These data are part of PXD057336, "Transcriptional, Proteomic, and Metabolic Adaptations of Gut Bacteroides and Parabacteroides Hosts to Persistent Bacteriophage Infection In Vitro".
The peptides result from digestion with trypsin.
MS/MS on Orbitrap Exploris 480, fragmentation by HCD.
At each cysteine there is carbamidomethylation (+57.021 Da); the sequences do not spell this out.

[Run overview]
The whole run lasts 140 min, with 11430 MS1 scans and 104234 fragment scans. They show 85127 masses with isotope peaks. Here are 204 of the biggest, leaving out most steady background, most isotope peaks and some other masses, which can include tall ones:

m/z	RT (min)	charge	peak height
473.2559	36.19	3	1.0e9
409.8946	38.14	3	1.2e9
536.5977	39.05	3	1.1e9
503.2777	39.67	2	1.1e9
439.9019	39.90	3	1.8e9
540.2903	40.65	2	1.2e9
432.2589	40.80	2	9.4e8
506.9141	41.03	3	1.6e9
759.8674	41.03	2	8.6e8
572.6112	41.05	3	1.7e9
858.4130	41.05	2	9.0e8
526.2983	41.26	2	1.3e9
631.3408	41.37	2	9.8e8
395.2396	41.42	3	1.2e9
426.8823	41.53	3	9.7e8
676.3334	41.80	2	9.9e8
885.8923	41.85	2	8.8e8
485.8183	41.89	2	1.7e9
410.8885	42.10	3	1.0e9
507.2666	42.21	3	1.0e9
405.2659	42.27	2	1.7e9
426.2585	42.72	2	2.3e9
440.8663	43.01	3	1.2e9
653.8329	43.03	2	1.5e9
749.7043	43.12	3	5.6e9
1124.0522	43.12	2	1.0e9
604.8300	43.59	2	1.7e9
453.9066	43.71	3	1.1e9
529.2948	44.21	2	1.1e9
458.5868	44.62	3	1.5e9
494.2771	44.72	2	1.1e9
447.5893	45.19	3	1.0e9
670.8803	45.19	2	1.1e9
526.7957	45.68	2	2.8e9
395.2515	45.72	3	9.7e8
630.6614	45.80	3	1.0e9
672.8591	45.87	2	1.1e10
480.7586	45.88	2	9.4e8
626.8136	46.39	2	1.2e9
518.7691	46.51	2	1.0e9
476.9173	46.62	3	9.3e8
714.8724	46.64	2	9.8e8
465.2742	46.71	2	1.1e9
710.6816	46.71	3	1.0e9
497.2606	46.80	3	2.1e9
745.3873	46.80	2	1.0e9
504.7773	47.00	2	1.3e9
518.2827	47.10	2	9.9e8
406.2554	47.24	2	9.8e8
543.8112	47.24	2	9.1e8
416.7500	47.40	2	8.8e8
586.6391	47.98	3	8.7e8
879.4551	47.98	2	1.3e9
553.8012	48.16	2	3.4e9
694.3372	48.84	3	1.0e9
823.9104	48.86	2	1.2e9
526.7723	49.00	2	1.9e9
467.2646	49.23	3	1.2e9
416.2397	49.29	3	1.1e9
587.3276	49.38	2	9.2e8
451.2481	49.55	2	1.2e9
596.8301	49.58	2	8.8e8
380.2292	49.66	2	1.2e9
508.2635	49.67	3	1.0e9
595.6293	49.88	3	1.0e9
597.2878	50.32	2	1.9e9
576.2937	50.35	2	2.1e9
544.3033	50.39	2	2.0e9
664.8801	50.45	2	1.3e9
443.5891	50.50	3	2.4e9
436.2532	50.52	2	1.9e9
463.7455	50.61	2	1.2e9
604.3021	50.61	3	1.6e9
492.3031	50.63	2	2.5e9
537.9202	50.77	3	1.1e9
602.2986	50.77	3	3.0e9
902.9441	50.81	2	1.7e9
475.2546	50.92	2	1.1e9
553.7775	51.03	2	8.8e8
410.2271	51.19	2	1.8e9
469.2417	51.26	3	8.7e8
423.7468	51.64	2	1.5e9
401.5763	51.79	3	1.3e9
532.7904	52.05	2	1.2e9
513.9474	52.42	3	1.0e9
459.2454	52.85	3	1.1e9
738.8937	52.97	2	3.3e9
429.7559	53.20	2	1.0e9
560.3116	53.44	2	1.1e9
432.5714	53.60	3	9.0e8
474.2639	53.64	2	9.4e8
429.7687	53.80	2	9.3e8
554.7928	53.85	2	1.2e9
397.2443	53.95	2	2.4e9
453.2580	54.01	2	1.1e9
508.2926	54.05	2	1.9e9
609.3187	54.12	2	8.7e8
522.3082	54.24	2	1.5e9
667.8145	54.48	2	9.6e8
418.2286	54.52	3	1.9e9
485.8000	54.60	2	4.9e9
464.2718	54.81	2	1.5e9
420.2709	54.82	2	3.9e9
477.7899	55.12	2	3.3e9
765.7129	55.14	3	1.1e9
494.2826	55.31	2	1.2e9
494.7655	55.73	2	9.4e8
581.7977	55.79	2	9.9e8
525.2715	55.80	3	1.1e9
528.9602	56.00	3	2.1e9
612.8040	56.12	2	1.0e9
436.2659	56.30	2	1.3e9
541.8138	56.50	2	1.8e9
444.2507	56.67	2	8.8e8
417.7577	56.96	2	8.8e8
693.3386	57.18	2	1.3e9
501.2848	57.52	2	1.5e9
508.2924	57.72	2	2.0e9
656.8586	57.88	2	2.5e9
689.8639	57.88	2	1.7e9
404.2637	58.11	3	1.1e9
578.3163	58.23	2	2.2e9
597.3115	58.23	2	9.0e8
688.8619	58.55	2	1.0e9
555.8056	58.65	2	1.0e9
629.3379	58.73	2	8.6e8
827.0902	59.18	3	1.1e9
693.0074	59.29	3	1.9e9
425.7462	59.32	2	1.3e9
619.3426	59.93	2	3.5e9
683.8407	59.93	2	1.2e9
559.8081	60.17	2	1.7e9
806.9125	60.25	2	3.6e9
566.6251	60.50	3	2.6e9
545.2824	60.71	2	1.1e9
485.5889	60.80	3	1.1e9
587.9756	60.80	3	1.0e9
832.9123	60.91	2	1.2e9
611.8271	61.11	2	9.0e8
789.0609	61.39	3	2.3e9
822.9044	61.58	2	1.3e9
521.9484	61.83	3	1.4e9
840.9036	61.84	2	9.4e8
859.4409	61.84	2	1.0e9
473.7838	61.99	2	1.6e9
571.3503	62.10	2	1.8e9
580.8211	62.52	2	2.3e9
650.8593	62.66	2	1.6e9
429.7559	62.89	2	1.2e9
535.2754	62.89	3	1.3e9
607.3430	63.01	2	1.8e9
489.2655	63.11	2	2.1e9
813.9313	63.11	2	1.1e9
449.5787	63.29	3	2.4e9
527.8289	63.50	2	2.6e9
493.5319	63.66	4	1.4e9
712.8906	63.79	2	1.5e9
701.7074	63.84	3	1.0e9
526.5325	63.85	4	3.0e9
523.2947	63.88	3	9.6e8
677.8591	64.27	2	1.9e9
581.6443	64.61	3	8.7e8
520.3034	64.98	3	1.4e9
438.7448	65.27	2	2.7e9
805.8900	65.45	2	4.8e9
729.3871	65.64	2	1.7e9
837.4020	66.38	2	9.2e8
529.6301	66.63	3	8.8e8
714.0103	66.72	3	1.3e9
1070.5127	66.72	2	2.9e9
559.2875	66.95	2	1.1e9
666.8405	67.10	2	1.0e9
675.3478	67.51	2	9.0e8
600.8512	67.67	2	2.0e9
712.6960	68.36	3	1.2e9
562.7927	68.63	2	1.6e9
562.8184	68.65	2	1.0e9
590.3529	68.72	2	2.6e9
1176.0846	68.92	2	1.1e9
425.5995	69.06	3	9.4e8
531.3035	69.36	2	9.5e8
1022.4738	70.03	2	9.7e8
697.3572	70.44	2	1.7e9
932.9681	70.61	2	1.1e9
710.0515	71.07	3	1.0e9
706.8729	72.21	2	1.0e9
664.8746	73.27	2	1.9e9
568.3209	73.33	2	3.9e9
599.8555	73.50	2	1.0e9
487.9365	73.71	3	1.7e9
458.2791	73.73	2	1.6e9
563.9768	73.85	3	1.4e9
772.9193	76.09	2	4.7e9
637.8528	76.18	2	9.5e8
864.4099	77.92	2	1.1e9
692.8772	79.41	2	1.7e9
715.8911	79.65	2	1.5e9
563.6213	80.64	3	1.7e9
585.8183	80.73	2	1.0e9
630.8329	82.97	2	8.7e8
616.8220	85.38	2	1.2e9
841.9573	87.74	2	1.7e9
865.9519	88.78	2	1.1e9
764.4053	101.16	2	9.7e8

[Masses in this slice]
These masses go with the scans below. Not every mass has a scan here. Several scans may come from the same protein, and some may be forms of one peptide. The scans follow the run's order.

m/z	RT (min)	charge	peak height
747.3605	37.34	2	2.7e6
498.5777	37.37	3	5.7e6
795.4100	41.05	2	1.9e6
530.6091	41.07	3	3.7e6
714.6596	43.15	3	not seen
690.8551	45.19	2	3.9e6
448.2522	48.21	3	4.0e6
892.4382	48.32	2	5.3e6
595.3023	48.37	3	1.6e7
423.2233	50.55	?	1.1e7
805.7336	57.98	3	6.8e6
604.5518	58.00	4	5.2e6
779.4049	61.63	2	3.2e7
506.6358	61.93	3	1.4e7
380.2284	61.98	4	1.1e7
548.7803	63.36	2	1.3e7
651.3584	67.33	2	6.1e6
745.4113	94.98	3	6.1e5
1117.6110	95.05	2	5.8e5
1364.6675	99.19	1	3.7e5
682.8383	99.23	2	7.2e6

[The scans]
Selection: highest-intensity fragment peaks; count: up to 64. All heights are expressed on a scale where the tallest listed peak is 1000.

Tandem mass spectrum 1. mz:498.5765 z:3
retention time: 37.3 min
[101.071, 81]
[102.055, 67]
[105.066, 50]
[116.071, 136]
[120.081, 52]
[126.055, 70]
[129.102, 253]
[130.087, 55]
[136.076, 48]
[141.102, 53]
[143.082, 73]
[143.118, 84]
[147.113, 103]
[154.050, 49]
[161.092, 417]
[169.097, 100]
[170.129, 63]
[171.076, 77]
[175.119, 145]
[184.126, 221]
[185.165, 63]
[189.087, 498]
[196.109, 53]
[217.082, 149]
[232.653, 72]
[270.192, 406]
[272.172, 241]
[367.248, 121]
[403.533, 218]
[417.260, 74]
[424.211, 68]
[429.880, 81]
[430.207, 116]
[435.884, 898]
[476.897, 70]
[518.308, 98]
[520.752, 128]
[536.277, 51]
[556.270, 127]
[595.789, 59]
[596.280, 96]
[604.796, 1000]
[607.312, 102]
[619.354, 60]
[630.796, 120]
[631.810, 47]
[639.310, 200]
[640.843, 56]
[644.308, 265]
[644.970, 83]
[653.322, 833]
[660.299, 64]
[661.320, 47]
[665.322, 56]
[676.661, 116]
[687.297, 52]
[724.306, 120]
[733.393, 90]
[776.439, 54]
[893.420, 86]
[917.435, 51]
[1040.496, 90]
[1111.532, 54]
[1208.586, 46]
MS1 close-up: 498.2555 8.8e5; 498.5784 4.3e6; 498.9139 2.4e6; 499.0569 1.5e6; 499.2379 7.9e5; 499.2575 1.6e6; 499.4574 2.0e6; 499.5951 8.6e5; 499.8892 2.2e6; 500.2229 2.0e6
Ions assigned: 175.12 = y1, 417.26 = y3, 518.31 = y4, 619.35 = y5, 733.39 = y6, 893.42 = y7, 1040.50 = y8, 520.75 = y8(2+), 1111.53 = y9, 556.27 = y9(2+), 1208.59 = y10, 604.80 = y10(2+), 403.53 = y10(3+), 653.32 = y11(2+), 435.88 = y11(3+), 189.09 = b2, 595.79 = y10-H2O(2+), 596.28 = y10-NH3(2+), 171.08 = b2-H2O, 161.09 = a2, 141.10 = int(PA-CO), 169.10 = int(PA), 687.30 = int(PPAFCN), 120.08 = imm(F)
What it could be:
- TSPPAFCNTTNKR	secure

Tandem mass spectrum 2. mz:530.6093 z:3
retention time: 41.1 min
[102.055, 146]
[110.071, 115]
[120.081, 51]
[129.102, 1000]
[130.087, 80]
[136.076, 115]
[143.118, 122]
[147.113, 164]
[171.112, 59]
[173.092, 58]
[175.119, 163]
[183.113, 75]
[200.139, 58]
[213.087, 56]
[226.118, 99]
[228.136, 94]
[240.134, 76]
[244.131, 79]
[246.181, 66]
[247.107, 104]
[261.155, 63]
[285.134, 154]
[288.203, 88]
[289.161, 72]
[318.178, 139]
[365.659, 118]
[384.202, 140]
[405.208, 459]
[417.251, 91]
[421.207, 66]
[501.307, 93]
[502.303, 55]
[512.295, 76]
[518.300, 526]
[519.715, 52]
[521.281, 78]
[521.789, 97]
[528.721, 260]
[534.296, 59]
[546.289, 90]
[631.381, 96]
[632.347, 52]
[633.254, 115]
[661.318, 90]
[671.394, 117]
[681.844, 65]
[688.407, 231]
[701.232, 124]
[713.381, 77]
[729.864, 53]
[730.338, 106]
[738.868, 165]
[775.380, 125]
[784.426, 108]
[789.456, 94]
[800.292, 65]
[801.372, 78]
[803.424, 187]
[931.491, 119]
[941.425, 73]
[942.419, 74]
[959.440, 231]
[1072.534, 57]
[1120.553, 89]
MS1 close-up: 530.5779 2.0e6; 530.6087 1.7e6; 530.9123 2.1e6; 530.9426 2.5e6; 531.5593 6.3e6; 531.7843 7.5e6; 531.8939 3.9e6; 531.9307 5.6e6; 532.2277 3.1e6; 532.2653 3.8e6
Ions assigned: 147.11 = y1, 261.16 = y2, 318.18 = y3, 405.21 = y4, 518.30 = y5, 631.38 = y6, 688.41 = y7, 789.46 = y8, 1120.55 = y11, 681.84 = y13(2+), 738.87 = y14(2+), 228.14 = b2, 801.37 = b7, 959.44 = b9, 1072.53 = b10, 129.10 = y1-H2O, 130.09 = y1-NH3, 244.13 = y2-NH3, 729.86 = y14-H2O(2+), 941.43 = b9-H2O, 942.42 = b9-NH3, 200.14 = a2
What it could be:
- INNKDTDTGILSGNK	secure
Further peaks fit a co-eluting peptide: KFAPDPASVK (2+), giving 246.18 = y2, 501.31 = y5, 713.38 = y7, 784.43 = y8, 931.49 = y9

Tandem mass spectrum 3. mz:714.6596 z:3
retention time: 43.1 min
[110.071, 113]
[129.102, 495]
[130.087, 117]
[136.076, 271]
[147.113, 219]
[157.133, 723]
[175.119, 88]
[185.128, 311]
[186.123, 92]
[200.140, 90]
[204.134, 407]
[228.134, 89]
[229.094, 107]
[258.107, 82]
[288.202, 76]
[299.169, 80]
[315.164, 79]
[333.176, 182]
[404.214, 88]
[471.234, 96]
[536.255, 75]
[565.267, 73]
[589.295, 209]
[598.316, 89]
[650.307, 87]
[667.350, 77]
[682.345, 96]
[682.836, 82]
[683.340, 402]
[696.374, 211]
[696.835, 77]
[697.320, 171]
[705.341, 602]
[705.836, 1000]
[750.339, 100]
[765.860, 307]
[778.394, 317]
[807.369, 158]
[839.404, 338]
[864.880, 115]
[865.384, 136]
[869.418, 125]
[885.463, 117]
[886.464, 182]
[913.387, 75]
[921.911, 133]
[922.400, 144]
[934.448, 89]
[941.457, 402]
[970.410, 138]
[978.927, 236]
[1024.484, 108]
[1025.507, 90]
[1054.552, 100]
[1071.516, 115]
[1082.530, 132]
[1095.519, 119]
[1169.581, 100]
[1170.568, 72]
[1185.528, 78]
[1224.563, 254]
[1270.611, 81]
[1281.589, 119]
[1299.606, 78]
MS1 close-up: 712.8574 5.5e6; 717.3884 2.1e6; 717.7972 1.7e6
Ions assigned: 147.11 = y1, 333.18 = y3, 778.39 = y7, 941.46 = y8, 471.23 = y8(2+), 1054.55 = y9, 1169.58 = y10, 1270.61 = y11, 750.34 = y13(2+), 807.37 = y14(2+), 864.88 = y15(2+), 921.91 = y16(2+), 978.93 = y17(2+), 185.13 = b2, 299.17 = b3, 129.10 = y1-H2O, 130.09 = y1-NH3, 315.16 = y3-H2O, 913.39 = y16-NH3(2+), 970.41 = y17-NH3(2+), 157.13 = a2, 136.08 = imm(Y), 865.38 = y15(2+) iso1
What it could be:
- ALNNDNNDTDIYSETKGEK selected as M+1	secure

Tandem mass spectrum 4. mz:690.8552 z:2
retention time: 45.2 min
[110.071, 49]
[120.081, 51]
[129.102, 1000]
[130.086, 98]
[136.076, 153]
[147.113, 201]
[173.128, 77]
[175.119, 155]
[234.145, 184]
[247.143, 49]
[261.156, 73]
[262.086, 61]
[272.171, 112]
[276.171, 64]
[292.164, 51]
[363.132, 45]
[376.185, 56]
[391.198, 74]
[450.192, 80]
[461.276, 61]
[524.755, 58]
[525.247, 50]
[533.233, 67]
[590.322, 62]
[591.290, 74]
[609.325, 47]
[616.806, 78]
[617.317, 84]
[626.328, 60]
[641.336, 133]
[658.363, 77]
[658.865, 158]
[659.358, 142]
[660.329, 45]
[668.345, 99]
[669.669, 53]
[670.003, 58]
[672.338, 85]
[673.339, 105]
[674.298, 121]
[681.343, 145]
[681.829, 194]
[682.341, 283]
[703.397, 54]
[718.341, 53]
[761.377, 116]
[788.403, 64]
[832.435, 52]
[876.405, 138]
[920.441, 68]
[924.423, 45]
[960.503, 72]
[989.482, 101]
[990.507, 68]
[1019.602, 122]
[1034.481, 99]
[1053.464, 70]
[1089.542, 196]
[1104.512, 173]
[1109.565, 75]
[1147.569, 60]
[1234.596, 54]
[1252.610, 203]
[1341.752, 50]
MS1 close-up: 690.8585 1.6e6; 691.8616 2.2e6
Ions assigned: 147.11 = y1, 234.15 = y2, 461.28 = y4, 590.32 = y5, 703.40 = y6, 832.44 = y7, 960.50 = y8, 1089.54 = y9, 1252.61 = y10, 292.16 = b2, 920.44 = b7, 1034.48 = b8, 1147.57 = b9, 1234.60 = b10, 129.10 = y1-H2O, 130.09 = y1-NH3, 682.34 = precursor-NH3(2+), 136.08 = imm(Y)
What it could be:
- KYEQEIENLSK	secure
Further peaks fit a co-eluting peptide: FKDLDGSGAIDGGK (2+), giving 261.16 = y3, 276.17 = b2, 376.19 = y4, 391.20 = b3, 761.38 = y9, 876.41 = y10, 1104.51 = y12

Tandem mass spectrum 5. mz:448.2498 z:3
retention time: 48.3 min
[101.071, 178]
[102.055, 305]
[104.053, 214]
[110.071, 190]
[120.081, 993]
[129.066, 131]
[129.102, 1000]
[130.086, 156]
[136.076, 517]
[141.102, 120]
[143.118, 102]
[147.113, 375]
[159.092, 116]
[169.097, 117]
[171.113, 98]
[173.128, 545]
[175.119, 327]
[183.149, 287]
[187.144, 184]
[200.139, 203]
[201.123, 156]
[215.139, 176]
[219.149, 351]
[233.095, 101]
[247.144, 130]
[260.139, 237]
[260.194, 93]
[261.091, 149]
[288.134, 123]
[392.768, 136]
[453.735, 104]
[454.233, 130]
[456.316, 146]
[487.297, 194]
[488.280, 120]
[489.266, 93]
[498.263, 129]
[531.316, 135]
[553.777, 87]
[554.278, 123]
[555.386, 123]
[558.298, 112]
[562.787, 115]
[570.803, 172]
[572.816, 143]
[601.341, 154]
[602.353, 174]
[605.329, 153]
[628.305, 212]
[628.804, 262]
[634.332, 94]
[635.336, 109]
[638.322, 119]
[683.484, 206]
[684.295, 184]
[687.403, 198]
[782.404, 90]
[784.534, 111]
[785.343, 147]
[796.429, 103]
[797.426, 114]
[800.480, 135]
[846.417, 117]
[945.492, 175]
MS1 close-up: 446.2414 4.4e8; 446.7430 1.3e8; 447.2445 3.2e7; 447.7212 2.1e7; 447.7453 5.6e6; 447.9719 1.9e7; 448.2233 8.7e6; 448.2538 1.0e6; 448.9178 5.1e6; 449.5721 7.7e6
Ions assigned: 147.11 = y1, 260.19 = y2, 187.14 = y3(2+), 602.35 = y5, 628.31 = b5, 129.10 = y1-H2O, 130.09 = y1-NH3, 101.07 = a1, 102.06 = imm(E)
What it could be:
- QQKNELDNLLK	favoured

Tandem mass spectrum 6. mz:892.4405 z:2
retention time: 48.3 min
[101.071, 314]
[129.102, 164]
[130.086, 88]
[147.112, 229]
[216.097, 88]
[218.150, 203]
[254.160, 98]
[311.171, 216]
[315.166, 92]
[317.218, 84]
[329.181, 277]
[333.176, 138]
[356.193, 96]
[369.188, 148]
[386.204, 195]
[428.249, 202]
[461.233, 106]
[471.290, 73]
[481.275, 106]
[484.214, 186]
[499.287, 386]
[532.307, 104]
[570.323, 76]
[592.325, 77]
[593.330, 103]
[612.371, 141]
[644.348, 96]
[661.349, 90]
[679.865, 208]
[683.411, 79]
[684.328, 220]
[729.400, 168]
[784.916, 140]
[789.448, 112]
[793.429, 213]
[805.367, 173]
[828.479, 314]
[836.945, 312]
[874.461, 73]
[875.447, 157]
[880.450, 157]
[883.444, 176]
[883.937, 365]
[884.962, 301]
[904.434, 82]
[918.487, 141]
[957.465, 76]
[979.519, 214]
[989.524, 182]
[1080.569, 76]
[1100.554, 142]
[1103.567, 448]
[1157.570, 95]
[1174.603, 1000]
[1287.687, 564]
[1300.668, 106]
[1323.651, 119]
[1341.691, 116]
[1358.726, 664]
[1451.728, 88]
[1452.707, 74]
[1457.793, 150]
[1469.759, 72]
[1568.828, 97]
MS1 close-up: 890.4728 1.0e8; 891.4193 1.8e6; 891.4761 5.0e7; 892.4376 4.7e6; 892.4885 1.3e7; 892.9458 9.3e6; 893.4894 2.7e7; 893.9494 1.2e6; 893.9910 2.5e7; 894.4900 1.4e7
Ions assigned: 147.11 = y1, 333.18 = y3, 461.23 = y4, 805.37 = y7, 904.43 = y8, 1100.55 = y10, 1300.67 = y12, 254.16 = b2, 369.19 = b3, 484.21 = b4, 684.33 = b6, 880.45 = b8, 979.52 = b9, 1080.57 = b10, 1323.65 = b12, 129.10 = y1-H2O, 130.09 = y1-NH3, 315.17 = y3-H2O, 883.44 = precursor-H2O(2+), 883.94 = precursor-NH3(2+), 101.07 = imm(Q)
What it could be:
- RPDDSLPVVTNEQGEK	secure

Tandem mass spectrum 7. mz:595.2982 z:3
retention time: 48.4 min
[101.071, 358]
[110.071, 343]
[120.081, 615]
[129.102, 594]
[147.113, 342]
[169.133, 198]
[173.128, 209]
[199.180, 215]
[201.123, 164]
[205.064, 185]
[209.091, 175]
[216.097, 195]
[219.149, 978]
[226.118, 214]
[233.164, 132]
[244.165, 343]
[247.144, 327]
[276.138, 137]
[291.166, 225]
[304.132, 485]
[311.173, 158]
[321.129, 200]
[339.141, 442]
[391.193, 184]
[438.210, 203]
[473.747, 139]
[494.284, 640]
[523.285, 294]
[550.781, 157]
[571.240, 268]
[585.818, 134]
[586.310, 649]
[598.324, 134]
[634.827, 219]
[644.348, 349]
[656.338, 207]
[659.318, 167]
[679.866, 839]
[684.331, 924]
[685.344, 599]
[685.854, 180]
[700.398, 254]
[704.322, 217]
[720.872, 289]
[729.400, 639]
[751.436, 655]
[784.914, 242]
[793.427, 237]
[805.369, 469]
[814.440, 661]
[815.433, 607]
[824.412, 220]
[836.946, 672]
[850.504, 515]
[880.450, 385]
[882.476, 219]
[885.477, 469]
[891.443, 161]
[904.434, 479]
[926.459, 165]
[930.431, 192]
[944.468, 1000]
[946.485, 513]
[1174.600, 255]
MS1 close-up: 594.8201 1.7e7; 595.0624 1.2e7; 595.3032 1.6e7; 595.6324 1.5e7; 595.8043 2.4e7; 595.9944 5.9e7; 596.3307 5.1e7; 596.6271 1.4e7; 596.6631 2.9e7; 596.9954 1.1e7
The same neutral mass as scan 6, at another charge and at about the same time. The peaks in common include that scan's b6, b8, y1, y7 and y8.
Ions assigned: 147.11 = y1, 704.32 = y6, 805.37 = y7, 904.43 = y8, 550.78 = y10(2+), 571.24 = b5, 684.33 = b6, 391.19 = b7(2+), 880.45 = b8, 129.10 = y1-H2O, 598.32 = y11-H2O(2+), 656.34 = a6, 101.07 = imm(Q)
What it could be:
- RPDDSLPVVTNEQGEK	probable
Further peaks fit a co-eluting peptide: SNHVTLFVGSK (2+), giving 291.17 = y3, 339.14 = b3, 438.21 = b4, 751.44 = y7, 850.50 = y8

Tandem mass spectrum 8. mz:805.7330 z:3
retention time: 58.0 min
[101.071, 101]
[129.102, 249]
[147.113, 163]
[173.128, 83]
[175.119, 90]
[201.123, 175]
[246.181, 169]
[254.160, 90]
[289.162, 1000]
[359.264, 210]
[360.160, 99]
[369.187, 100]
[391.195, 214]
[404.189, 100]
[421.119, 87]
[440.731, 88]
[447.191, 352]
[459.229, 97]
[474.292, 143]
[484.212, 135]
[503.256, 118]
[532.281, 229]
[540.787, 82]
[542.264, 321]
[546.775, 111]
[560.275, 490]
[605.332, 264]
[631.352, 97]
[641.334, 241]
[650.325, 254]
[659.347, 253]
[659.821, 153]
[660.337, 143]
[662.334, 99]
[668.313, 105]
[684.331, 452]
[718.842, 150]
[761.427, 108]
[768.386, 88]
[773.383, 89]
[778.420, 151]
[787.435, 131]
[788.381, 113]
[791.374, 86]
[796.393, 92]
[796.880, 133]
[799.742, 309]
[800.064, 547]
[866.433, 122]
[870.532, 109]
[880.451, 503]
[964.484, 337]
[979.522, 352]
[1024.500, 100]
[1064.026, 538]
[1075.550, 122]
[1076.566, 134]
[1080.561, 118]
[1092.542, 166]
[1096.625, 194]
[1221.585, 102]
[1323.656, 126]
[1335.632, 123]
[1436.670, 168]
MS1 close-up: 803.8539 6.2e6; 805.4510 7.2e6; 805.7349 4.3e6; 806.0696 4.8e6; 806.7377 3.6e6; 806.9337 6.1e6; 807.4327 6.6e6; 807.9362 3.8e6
Relative to scan 7, this peptide measures about 631.30 Da heavier. Recurring here: scan 7's b6, b7(2+) and b8. Shifted by that mass, divided by the ion's charge: that scan's y1 to 778.42 (y6 here), y6 to 1335.63 (y11 here), y7 to 1436.67 (y12 here), y10(2+) to 866.43 (y15(2+) here).
Ions assigned: 175.12 = y1, 289.16 = y2, 404.19 = y3, 503.26 = y4, 650.33 = y5, 778.42 = y6, 964.48 = y8, 1092.54 = y9, 546.78 = y9(2+), 1221.59 = y10, 1335.63 = y11, 668.31 = y11(2+), 1436.67 = y12, 718.84 = y12(2+), 866.43 = y15(2+), 254.16 = b2, 369.19 = b3, 484.21 = b4, 684.33 = b6, 391.20 = b7(2+), 880.45 = b8, 440.73 = b8(2+), 979.52 = b9, 1080.56 = b10, 540.79 = b10(2+), 1323.66 = b12, 662.33 = b12(2+), 1064.03 = b19(2+), 800.06 = precursor-NH3(3+), 173.13 = int(SL-CO), 201.12 = int(SL), 101.07 = imm(Q)
What it could be:
- RPDDSLPVVTNEQGEKFVDNR	secure

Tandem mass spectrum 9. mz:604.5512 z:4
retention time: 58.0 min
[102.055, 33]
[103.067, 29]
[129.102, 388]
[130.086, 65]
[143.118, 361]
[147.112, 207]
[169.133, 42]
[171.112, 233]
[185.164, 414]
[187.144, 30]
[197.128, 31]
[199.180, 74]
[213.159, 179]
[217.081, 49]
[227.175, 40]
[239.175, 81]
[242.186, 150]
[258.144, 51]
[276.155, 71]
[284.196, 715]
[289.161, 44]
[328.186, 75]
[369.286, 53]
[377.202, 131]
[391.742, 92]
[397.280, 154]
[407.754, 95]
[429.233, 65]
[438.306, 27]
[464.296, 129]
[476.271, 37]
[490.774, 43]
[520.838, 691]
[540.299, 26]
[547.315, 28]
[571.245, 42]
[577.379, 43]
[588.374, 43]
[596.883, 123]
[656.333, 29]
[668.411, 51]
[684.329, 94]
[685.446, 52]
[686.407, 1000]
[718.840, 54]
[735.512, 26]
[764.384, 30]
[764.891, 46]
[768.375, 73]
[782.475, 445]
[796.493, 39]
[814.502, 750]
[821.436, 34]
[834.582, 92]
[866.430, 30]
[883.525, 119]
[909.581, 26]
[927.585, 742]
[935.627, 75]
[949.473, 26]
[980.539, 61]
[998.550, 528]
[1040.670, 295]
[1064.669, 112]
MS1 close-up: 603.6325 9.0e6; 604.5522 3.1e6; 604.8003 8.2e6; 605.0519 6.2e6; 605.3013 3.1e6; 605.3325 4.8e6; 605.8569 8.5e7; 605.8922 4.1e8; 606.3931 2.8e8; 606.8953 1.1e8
Same neutral mass as scan 8, at another charge and at about the same time. The peaks in common include scan 8's b6, y2, y12(2+) and y15(2+).
Ions assigned: 289.16 = y2, 718.84 = y12(2+), 768.38 = y13(2+), 866.43 = y15(2+), 571.25 = b5, 684.33 = b6, 656.33 = a6, 102.06 = imm(E)
What it could be:
- RPDDSLPVVTNEQGEKFVDNR	probable

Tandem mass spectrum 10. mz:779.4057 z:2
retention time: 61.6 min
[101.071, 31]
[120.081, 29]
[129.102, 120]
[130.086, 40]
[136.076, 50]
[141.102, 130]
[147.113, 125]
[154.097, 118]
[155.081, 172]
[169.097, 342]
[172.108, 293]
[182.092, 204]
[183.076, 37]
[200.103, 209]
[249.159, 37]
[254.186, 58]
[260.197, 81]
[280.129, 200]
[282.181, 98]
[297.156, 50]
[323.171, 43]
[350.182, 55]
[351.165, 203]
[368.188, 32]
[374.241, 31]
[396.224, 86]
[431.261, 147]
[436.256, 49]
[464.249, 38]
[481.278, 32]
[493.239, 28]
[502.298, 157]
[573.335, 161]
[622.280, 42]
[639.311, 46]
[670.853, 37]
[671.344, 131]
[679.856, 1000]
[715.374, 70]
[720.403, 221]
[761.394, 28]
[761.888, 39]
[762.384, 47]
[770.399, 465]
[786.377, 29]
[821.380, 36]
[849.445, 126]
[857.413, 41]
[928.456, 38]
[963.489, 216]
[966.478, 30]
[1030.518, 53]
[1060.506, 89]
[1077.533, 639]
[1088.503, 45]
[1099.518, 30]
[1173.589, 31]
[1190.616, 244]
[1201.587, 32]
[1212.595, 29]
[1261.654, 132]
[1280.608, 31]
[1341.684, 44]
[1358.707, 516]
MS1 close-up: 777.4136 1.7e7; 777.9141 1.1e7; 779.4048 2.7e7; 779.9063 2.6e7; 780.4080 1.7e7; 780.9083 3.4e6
Ions assigned: 147.11 = y1, 260.20 = y2, 374.24 = y3, 431.26 = y4, 502.30 = y5, 573.34 = y6, 720.40 = y7, 849.45 = y8, 963.49 = y9, 1077.53 = y10, 1190.62 = y11, 1261.65 = y12, 1358.71 = y13, 679.86 = y13(2+), 715.37 = y14(2+), 200.10 = b2, 297.16 = b3, 368.19 = b4, 481.28 = b5, 129.10 = y1-H2O, 130.09 = y1-NH3, 1060.51 = y10-NH3, 1173.59 = y11-NH3, 1341.68 = y13-NH3, 670.85 = y13-H2O(2+), 671.34 = y13-NH3(2+), 182.09 = b2-H2O, 183.08 = b2-NH3, 280.13 = b3-NH3, 350.18 = b4-H2O, 351.17 = b4-NH3, 464.25 = b5-NH3, 821.38 = b8-NH3, 1280.61 = b13-H2O, 101.07 = a1, 172.11 = a2, 770.40 = precursor-H2O(2+), 141.10 = int(AP-CO), 169.10 = int(AP), 282.18 = int(PAI), 396.22 = int(PAIN), 639.31 = int(PAINNE), 120.08 = imm(F)
What it could be:
- QAPAINNEFAAGNLK	secure

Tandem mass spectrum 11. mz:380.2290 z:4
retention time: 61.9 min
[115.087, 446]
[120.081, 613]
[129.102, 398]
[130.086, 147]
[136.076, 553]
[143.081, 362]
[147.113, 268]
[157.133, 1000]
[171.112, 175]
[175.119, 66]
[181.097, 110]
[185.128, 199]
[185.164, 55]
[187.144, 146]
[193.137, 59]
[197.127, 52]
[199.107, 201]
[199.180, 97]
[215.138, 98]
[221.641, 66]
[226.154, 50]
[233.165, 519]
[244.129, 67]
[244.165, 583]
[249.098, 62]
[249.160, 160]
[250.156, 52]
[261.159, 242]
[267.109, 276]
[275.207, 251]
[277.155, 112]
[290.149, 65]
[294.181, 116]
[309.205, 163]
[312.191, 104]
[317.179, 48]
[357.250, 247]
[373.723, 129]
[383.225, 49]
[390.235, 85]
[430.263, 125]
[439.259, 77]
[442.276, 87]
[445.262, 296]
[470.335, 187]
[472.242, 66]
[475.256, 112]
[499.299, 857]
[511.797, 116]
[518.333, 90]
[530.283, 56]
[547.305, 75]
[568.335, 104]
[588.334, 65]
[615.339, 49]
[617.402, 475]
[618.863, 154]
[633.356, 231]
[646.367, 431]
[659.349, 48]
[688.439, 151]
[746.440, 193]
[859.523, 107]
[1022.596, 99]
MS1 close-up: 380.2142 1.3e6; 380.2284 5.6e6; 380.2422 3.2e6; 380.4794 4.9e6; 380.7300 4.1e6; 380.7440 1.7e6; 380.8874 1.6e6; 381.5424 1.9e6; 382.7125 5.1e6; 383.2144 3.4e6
Ions assigned: 147.11 = y1, 275.21 = y2, 390.24 = y3, 518.33 = y4, 633.36 = y5, 317.18 = y5(2+), 746.44 = y6, 373.72 = y6(2+), 859.52 = y7, 430.26 = y7(2+), 1022.60 = y8, 511.80 = y8(2+), 568.34 = y9(2+), 618.86 = y10(2+), 445.26 = y11(3+), 185.13 = b2, 383.23 = b4, 129.10 = y1-H2O, 130.09 = y1-NH3, 615.34 = y5-H2O, 157.13 = a2, 294.18 = int(IPT-H2O), 312.19 = int(IPT), 472.24 = int(LDKD), 475.26 = int(PTLY), 136.08 = imm(Y)
What it could be:
- AIPTLYLLDKDKK	secure
Further peaks fit a co-eluting peptide: AAFILPK (2+), giving 143.08 = b2, 244.17 = y2, 290.15 = b3, 357.25 = y3, 470.34 = y4, 617.40 = y5, 688.44 = y6

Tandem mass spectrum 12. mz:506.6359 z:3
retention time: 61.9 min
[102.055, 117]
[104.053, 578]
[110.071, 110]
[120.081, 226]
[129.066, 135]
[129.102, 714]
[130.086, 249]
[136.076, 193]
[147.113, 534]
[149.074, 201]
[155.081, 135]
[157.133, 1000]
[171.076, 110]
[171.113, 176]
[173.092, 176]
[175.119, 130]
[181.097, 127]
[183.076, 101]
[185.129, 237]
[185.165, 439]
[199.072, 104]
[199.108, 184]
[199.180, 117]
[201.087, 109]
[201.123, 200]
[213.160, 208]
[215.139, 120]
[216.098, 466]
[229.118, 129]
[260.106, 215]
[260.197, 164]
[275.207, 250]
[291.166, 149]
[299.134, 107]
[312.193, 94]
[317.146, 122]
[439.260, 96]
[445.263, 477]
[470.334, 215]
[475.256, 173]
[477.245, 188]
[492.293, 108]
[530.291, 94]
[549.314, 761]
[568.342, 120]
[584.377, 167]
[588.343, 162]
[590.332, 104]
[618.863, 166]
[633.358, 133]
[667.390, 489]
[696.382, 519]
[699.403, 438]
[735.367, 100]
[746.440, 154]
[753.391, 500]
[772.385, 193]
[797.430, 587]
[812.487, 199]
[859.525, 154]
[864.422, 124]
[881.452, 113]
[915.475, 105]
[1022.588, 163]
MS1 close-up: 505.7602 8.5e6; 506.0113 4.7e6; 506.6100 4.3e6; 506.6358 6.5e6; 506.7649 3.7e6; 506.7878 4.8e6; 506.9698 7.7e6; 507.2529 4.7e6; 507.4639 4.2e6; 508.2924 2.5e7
The same neutral mass as scan 11, in a different charge state and at about the same time. Recurring here: that scan's y2, y5, y6, y7, y8, y9(2+), y10(2+) and y11(3+).
Ions assigned: 147.11 = y1, 275.21 = y2, 633.36 = y5, 746.44 = y6, 859.53 = y7, 1022.59 = y8, 568.34 = y9(2+), 618.86 = y10(2+), 667.39 = y11(2+), 445.26 = y11(3+), 185.13 = b2, 129.10 = y1-H2O, 130.09 = y1-NH3, 157.13 = a2, 312.19 = int(IPT), 475.26 = int(PTLY), 588.34 = int(PTLYL), 136.08 = imm(Y)
What it could be:
- AIPTLYLLDKDKK	secure
Further peaks fit a co-eluting peptide: TNTFGAVFR (2+), giving 175.12 = y1, 216.10 = b2, 317.15 = b3, 492.29 = y4, 549.31 = y5, 696.38 = y6, 797.43 = y7

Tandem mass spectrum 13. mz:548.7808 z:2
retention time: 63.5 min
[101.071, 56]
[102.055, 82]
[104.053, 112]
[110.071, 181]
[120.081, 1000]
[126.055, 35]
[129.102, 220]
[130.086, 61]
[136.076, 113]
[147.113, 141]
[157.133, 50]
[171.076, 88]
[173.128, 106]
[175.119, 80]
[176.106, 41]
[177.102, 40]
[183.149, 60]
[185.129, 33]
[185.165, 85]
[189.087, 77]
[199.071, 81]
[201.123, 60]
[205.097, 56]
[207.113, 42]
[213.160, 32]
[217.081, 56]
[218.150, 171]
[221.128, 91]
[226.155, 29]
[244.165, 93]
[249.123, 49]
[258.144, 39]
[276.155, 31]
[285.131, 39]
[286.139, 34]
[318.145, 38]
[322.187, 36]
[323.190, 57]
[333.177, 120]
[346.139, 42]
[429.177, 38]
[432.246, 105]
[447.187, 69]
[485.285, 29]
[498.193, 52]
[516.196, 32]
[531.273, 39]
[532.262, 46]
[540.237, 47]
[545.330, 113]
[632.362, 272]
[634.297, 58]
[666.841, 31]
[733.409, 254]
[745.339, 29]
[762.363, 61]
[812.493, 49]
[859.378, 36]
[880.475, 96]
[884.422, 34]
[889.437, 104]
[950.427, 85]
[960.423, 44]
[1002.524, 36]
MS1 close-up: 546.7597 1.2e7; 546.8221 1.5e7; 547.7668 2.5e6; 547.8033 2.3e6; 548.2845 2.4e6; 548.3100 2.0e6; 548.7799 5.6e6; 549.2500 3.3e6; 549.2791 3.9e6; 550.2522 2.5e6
Ions assigned: 147.11 = y1, 218.15 = y2, 333.18 = y3, 432.25 = y4, 545.33 = y5, 632.36 = y6, 733.41 = y7, 880.48 = y8, 217.08 = b2, 129.10 = y1-H2O, 130.09 = y1-NH3, 201.12 = y2-NH3, 199.07 = b2-H2O, 346.14 = b3-H2O, 447.19 = b4-H2O, 102.06 = a1, 189.09 = a2, 185.17 = int(LV-CO), 213.16 = int(LV), 221.13 = int(FT-CO), 249.12 = int(FT), 286.14 = int(VDA), 120.08 = imm(F)
What it could be:
- ESFTSLVDAK	secure

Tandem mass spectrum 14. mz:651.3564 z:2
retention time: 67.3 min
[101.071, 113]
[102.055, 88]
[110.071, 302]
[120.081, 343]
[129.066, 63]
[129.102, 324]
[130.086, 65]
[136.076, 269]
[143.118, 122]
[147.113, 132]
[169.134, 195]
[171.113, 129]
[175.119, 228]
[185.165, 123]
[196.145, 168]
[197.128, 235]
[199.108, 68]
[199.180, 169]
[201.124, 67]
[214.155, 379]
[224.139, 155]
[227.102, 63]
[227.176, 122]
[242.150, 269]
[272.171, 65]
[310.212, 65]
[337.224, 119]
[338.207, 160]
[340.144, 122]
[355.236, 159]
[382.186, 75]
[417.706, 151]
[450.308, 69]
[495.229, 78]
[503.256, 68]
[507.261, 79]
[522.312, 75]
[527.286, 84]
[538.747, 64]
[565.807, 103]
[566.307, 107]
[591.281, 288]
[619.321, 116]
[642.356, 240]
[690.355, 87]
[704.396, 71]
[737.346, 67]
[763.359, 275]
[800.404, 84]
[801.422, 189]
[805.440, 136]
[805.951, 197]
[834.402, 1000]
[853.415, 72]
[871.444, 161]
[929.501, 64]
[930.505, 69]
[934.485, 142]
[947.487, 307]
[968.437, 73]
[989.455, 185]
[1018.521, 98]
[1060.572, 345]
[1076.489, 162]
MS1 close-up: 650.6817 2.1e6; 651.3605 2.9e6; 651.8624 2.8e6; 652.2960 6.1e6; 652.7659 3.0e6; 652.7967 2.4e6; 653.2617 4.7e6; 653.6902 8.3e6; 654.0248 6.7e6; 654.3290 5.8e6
Ions assigned: 147.11 = y1, 507.26 = y4, 737.35 = y6, 834.40 = y7, 417.71 = y7(2+), 947.49 = y8, 1060.57 = y9, 242.15 = b2, 355.24 = b3, 129.10 = y1-H2O, 130.09 = y1-NH3, 224.14 = b2-H2O, 337.22 = b3-H2O, 338.21 = b3-NH3, 450.31 = b4-H2O, 101.07 = a1, 214.16 = a2, 642.36 = precursor-H2O(2+), 102.06 = imm(E)
What it could be:
- QIILPTEMQTK	probable

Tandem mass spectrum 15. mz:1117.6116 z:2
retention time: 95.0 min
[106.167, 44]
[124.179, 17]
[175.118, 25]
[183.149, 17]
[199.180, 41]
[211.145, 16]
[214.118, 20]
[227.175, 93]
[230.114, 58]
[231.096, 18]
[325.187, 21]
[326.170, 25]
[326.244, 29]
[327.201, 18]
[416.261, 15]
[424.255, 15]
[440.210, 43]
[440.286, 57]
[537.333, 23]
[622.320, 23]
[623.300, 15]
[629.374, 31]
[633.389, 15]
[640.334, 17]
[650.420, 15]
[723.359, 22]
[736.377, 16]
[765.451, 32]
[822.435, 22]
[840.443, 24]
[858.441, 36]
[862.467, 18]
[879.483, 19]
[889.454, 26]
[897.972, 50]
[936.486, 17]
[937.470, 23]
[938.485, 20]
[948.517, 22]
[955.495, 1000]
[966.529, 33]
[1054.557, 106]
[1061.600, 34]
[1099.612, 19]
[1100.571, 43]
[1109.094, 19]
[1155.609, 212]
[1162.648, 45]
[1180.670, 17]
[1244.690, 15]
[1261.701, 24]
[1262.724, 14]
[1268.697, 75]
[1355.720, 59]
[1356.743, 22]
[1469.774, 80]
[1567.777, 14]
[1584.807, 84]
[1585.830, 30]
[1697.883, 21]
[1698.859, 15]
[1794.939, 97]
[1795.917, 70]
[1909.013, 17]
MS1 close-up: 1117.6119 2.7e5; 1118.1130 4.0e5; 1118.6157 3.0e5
Ions assigned: 175.12 = y1, 416.26 = y3, 629.37 = y5, 858.44 = y8, 955.50 = y9, 1054.56 = y10, 1155.61 = y11, 1268.70 = y12, 1355.72 = y13, 1469.77 = y14, 1584.81 = y15, 1697.88 = y16, 1794.94 = y17, 897.97 = y17(2+), 227.18 = b2, 326.24 = b3, 440.29 = b4, 537.33 = b5, 650.42 = b6, 765.45 = b7, 879.48 = b8, 966.53 = b9, 1180.67 = b11, 840.44 = y8-H2O, 1567.78 = y15-NH3, 889.45 = y17-NH3(2+), 633.39 = b6-NH3, 862.47 = b8-NH3, 948.52 = b9-H2O, 1061.60 = b10-H2O, 1162.65 = b11-H2O, 1261.70 = b12-H2O, 199.18 = a2, 1109.09 = precursor-NH3(2+), 183.15 = int(PI-CO), 211.15 = int(PI), 214.12 = int(VN), 325.19 = int(NPI), 326.17 = int(PID), 327.20 = int(LVN), 424.26 = int(LVNP), 440.21 = int(NPID), 640.33 = int(PIDNSI)
What it could be:
- ILVNPIDNSITVPGGDNVQLR	secure

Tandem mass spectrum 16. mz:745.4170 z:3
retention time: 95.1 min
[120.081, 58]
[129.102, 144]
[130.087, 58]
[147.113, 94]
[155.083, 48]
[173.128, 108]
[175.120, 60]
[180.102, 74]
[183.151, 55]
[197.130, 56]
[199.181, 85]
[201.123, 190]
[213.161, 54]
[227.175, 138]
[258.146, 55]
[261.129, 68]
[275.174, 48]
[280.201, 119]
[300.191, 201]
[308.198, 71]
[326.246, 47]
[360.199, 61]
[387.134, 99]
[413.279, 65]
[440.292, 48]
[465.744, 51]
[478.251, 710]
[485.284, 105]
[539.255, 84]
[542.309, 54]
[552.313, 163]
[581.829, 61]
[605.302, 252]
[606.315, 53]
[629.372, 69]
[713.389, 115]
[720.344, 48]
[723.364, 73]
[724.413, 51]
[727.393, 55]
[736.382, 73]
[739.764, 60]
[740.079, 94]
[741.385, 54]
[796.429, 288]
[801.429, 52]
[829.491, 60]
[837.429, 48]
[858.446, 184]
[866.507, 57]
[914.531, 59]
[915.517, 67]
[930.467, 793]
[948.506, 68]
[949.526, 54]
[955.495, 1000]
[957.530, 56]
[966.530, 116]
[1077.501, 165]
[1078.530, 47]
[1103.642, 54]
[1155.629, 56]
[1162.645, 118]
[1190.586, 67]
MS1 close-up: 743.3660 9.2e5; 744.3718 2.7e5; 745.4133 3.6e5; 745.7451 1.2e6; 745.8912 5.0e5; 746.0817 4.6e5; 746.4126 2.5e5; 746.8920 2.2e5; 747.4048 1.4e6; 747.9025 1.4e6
Same neutral mass as scan 15, in a different charge state and at about the same time. Recurring here: scan 15's b3, b4, b9, y1, y5, y8, y9 and y11.
Ions assigned: 175.12 = y1, 629.37 = y5, 801.43 = y7, 858.45 = y8, 955.50 = y9, 478.25 = y9(2+), 1155.63 = y11, 227.18 = b2, 326.25 = b3, 440.29 = b4, 966.53 = b9, 948.51 = b9-H2O, 1162.65 = b11-H2O, 199.18 = a2
What it could be:
- ILVNPIDNSITVPGGDNVQLR	probable

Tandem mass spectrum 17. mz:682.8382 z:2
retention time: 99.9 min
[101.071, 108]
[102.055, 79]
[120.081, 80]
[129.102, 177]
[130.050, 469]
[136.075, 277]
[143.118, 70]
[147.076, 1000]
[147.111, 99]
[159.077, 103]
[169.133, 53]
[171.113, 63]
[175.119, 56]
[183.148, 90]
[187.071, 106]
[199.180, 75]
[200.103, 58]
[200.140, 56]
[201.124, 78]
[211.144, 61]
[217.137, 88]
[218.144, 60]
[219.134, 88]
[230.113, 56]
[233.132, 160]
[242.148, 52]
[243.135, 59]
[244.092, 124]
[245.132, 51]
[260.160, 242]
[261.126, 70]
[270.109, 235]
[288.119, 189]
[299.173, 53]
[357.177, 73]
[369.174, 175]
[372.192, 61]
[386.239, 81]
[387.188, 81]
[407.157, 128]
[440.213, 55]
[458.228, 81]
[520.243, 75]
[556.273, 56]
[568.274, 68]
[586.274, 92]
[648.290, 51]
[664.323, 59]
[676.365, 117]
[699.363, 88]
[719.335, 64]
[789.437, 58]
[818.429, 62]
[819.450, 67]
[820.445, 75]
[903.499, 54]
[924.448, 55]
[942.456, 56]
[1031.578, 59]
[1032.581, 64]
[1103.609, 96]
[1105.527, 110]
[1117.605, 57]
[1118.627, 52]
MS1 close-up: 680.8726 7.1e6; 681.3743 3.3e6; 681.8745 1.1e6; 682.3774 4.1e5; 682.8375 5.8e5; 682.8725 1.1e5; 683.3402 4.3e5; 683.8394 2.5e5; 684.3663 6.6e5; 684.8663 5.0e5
Ions assigned: 147.08 = y1, 260.16 = y2, 187.07 = b2, 288.12 = b3, 387.19 = b4, 458.23 = b5, 586.27 = b6, 699.36 = b7, 942.46 = b9, 1105.53 = b10, 130.05 = y1-NH3, 242.15 = y2-H2O, 243.14 = y2-NH3, 648.29 = y5-H2O, 270.11 = b3-H2O, 369.17 = b4-H2O, 440.21 = b5-H2O, 568.27 = b6-H2O, 924.45 = b9-H2O, 159.08 = a2, 143.12 = int(VA-CO), 171.11 = int(VA), 200.10 = int(AQ), 201.12 = int(TV), 244.09 = int(DQ), 299.17 = int(VAQ), 357.18 = int(QID), 407.16 = int(DQY), 520.24 = int(IDQY), 101.07 = imm(Q), 136.08 = imm(Y)
What it could be:
- DATVAQIDQYLQ	secure

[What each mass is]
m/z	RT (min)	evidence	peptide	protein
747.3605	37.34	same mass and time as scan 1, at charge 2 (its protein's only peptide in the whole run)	TSPPAFCNTTNKR	lytB (rests on one peptide)
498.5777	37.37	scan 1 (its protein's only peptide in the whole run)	TSPPAFCNTTNKR	lytB (rests on one peptide)
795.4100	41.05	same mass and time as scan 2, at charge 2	INNKDTDTGILSGNK	Outer membrane protein beta-barrel domain-containing protein (A0A6N2WYT8)
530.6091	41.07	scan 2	INNKDTDTGILSGNK	Outer membrane protein beta-barrel domain-containing protein (A0A6N2WYT8)
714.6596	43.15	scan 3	ALNNDNNDTDIYSETKGEK selected as M+1	Outer membrane protein beta-barrel domain-containing protein (A0A6N2WYT8)
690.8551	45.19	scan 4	KYEQEIENLSK	Outer membrane protein beta-barrel domain-containing protein (A0A6N2WYT8)
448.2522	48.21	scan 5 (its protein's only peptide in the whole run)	QQKNELDNLLK (uncertain)	Phage tail tape measure protein (A0A1Y4ILS7), if the peptide is right (rests on one peptide)
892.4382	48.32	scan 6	RPDDSLPVVTNEQGEK	DUF4738 domain-containing protein (A0AAQ0LSF9)
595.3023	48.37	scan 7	RPDDSLPVVTNEQGEK	DUF4738 domain-containing protein (A0AAQ0LSF9)
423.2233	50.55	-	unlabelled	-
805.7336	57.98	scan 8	RPDDSLPVVTNEQGEKFVDNR	DUF4738 domain-containing protein (A0AAQ0LSF9)
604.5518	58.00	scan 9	RPDDSLPVVTNEQGEKFVDNR	DUF4738 domain-containing protein (A0AAQ0LSF9)
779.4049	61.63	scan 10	QAPAINNEFAAGNLK	DUF5106 domain-containing protein (A0A412Y783)
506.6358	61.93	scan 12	AIPTLYLLDKDKK	DUF5106 domain-containing protein (A0A412Y783)
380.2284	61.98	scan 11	AIPTLYLLDKDKK	DUF5106 domain-containing protein (A0A412Y783)
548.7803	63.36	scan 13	ESFTSLVDAK	DUF4738 domain-containing protein (A0AAQ0LSF9)
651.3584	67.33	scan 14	QIILPTEMQTK	Outer membrane protein beta-barrel domain-containing protein (A0A6N2WYT8)
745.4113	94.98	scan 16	ILVNPIDNSITVPGGDNVQLR	Outer membrane protein beta-barrel domain-containing protein (A0A6N2WYT8)
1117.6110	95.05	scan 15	ILVNPIDNSITVPGGDNVQLR	Outer membrane protein beta-barrel domain-containing protein (A0A6N2WYT8)
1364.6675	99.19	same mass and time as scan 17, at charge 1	DATVAQIDQYLQ	DUF5106 domain-containing protein (A0A412Y783)
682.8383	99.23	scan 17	DATVAQIDQYLQ	DUF5106 domain-containing protein (A0A412Y783)

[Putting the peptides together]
- Scans 2, 3, 4, 14, 15 and 16: 5 peptides of Outer membrane protein beta-barrel domain-containing protein (BILFYP9_03954, A0A6N2WYT8, Bacteroides intestinalis). These scans cover residues 126-136, 153-173, 393-411, 708-718 and 756-770 of its 770 residues.
- Scans 6, 7, 8, 9 and 13: 3 peptides of DUF4738 domain-containing protein (DWX27_03025, A0AAQ0LSF9, Bacteroides intestinalis). These scans cover residues 69-89 and 109-118 of its 182 residues.
- Scans 10, 11, 12 and 17: 3 peptides of DUF5106 domain-containing protein (DWW10_11610, A0A412Y783, Bacteroides intestinalis). These scans cover residues 222-236, 280-292 and 297-308 of its 308 residues.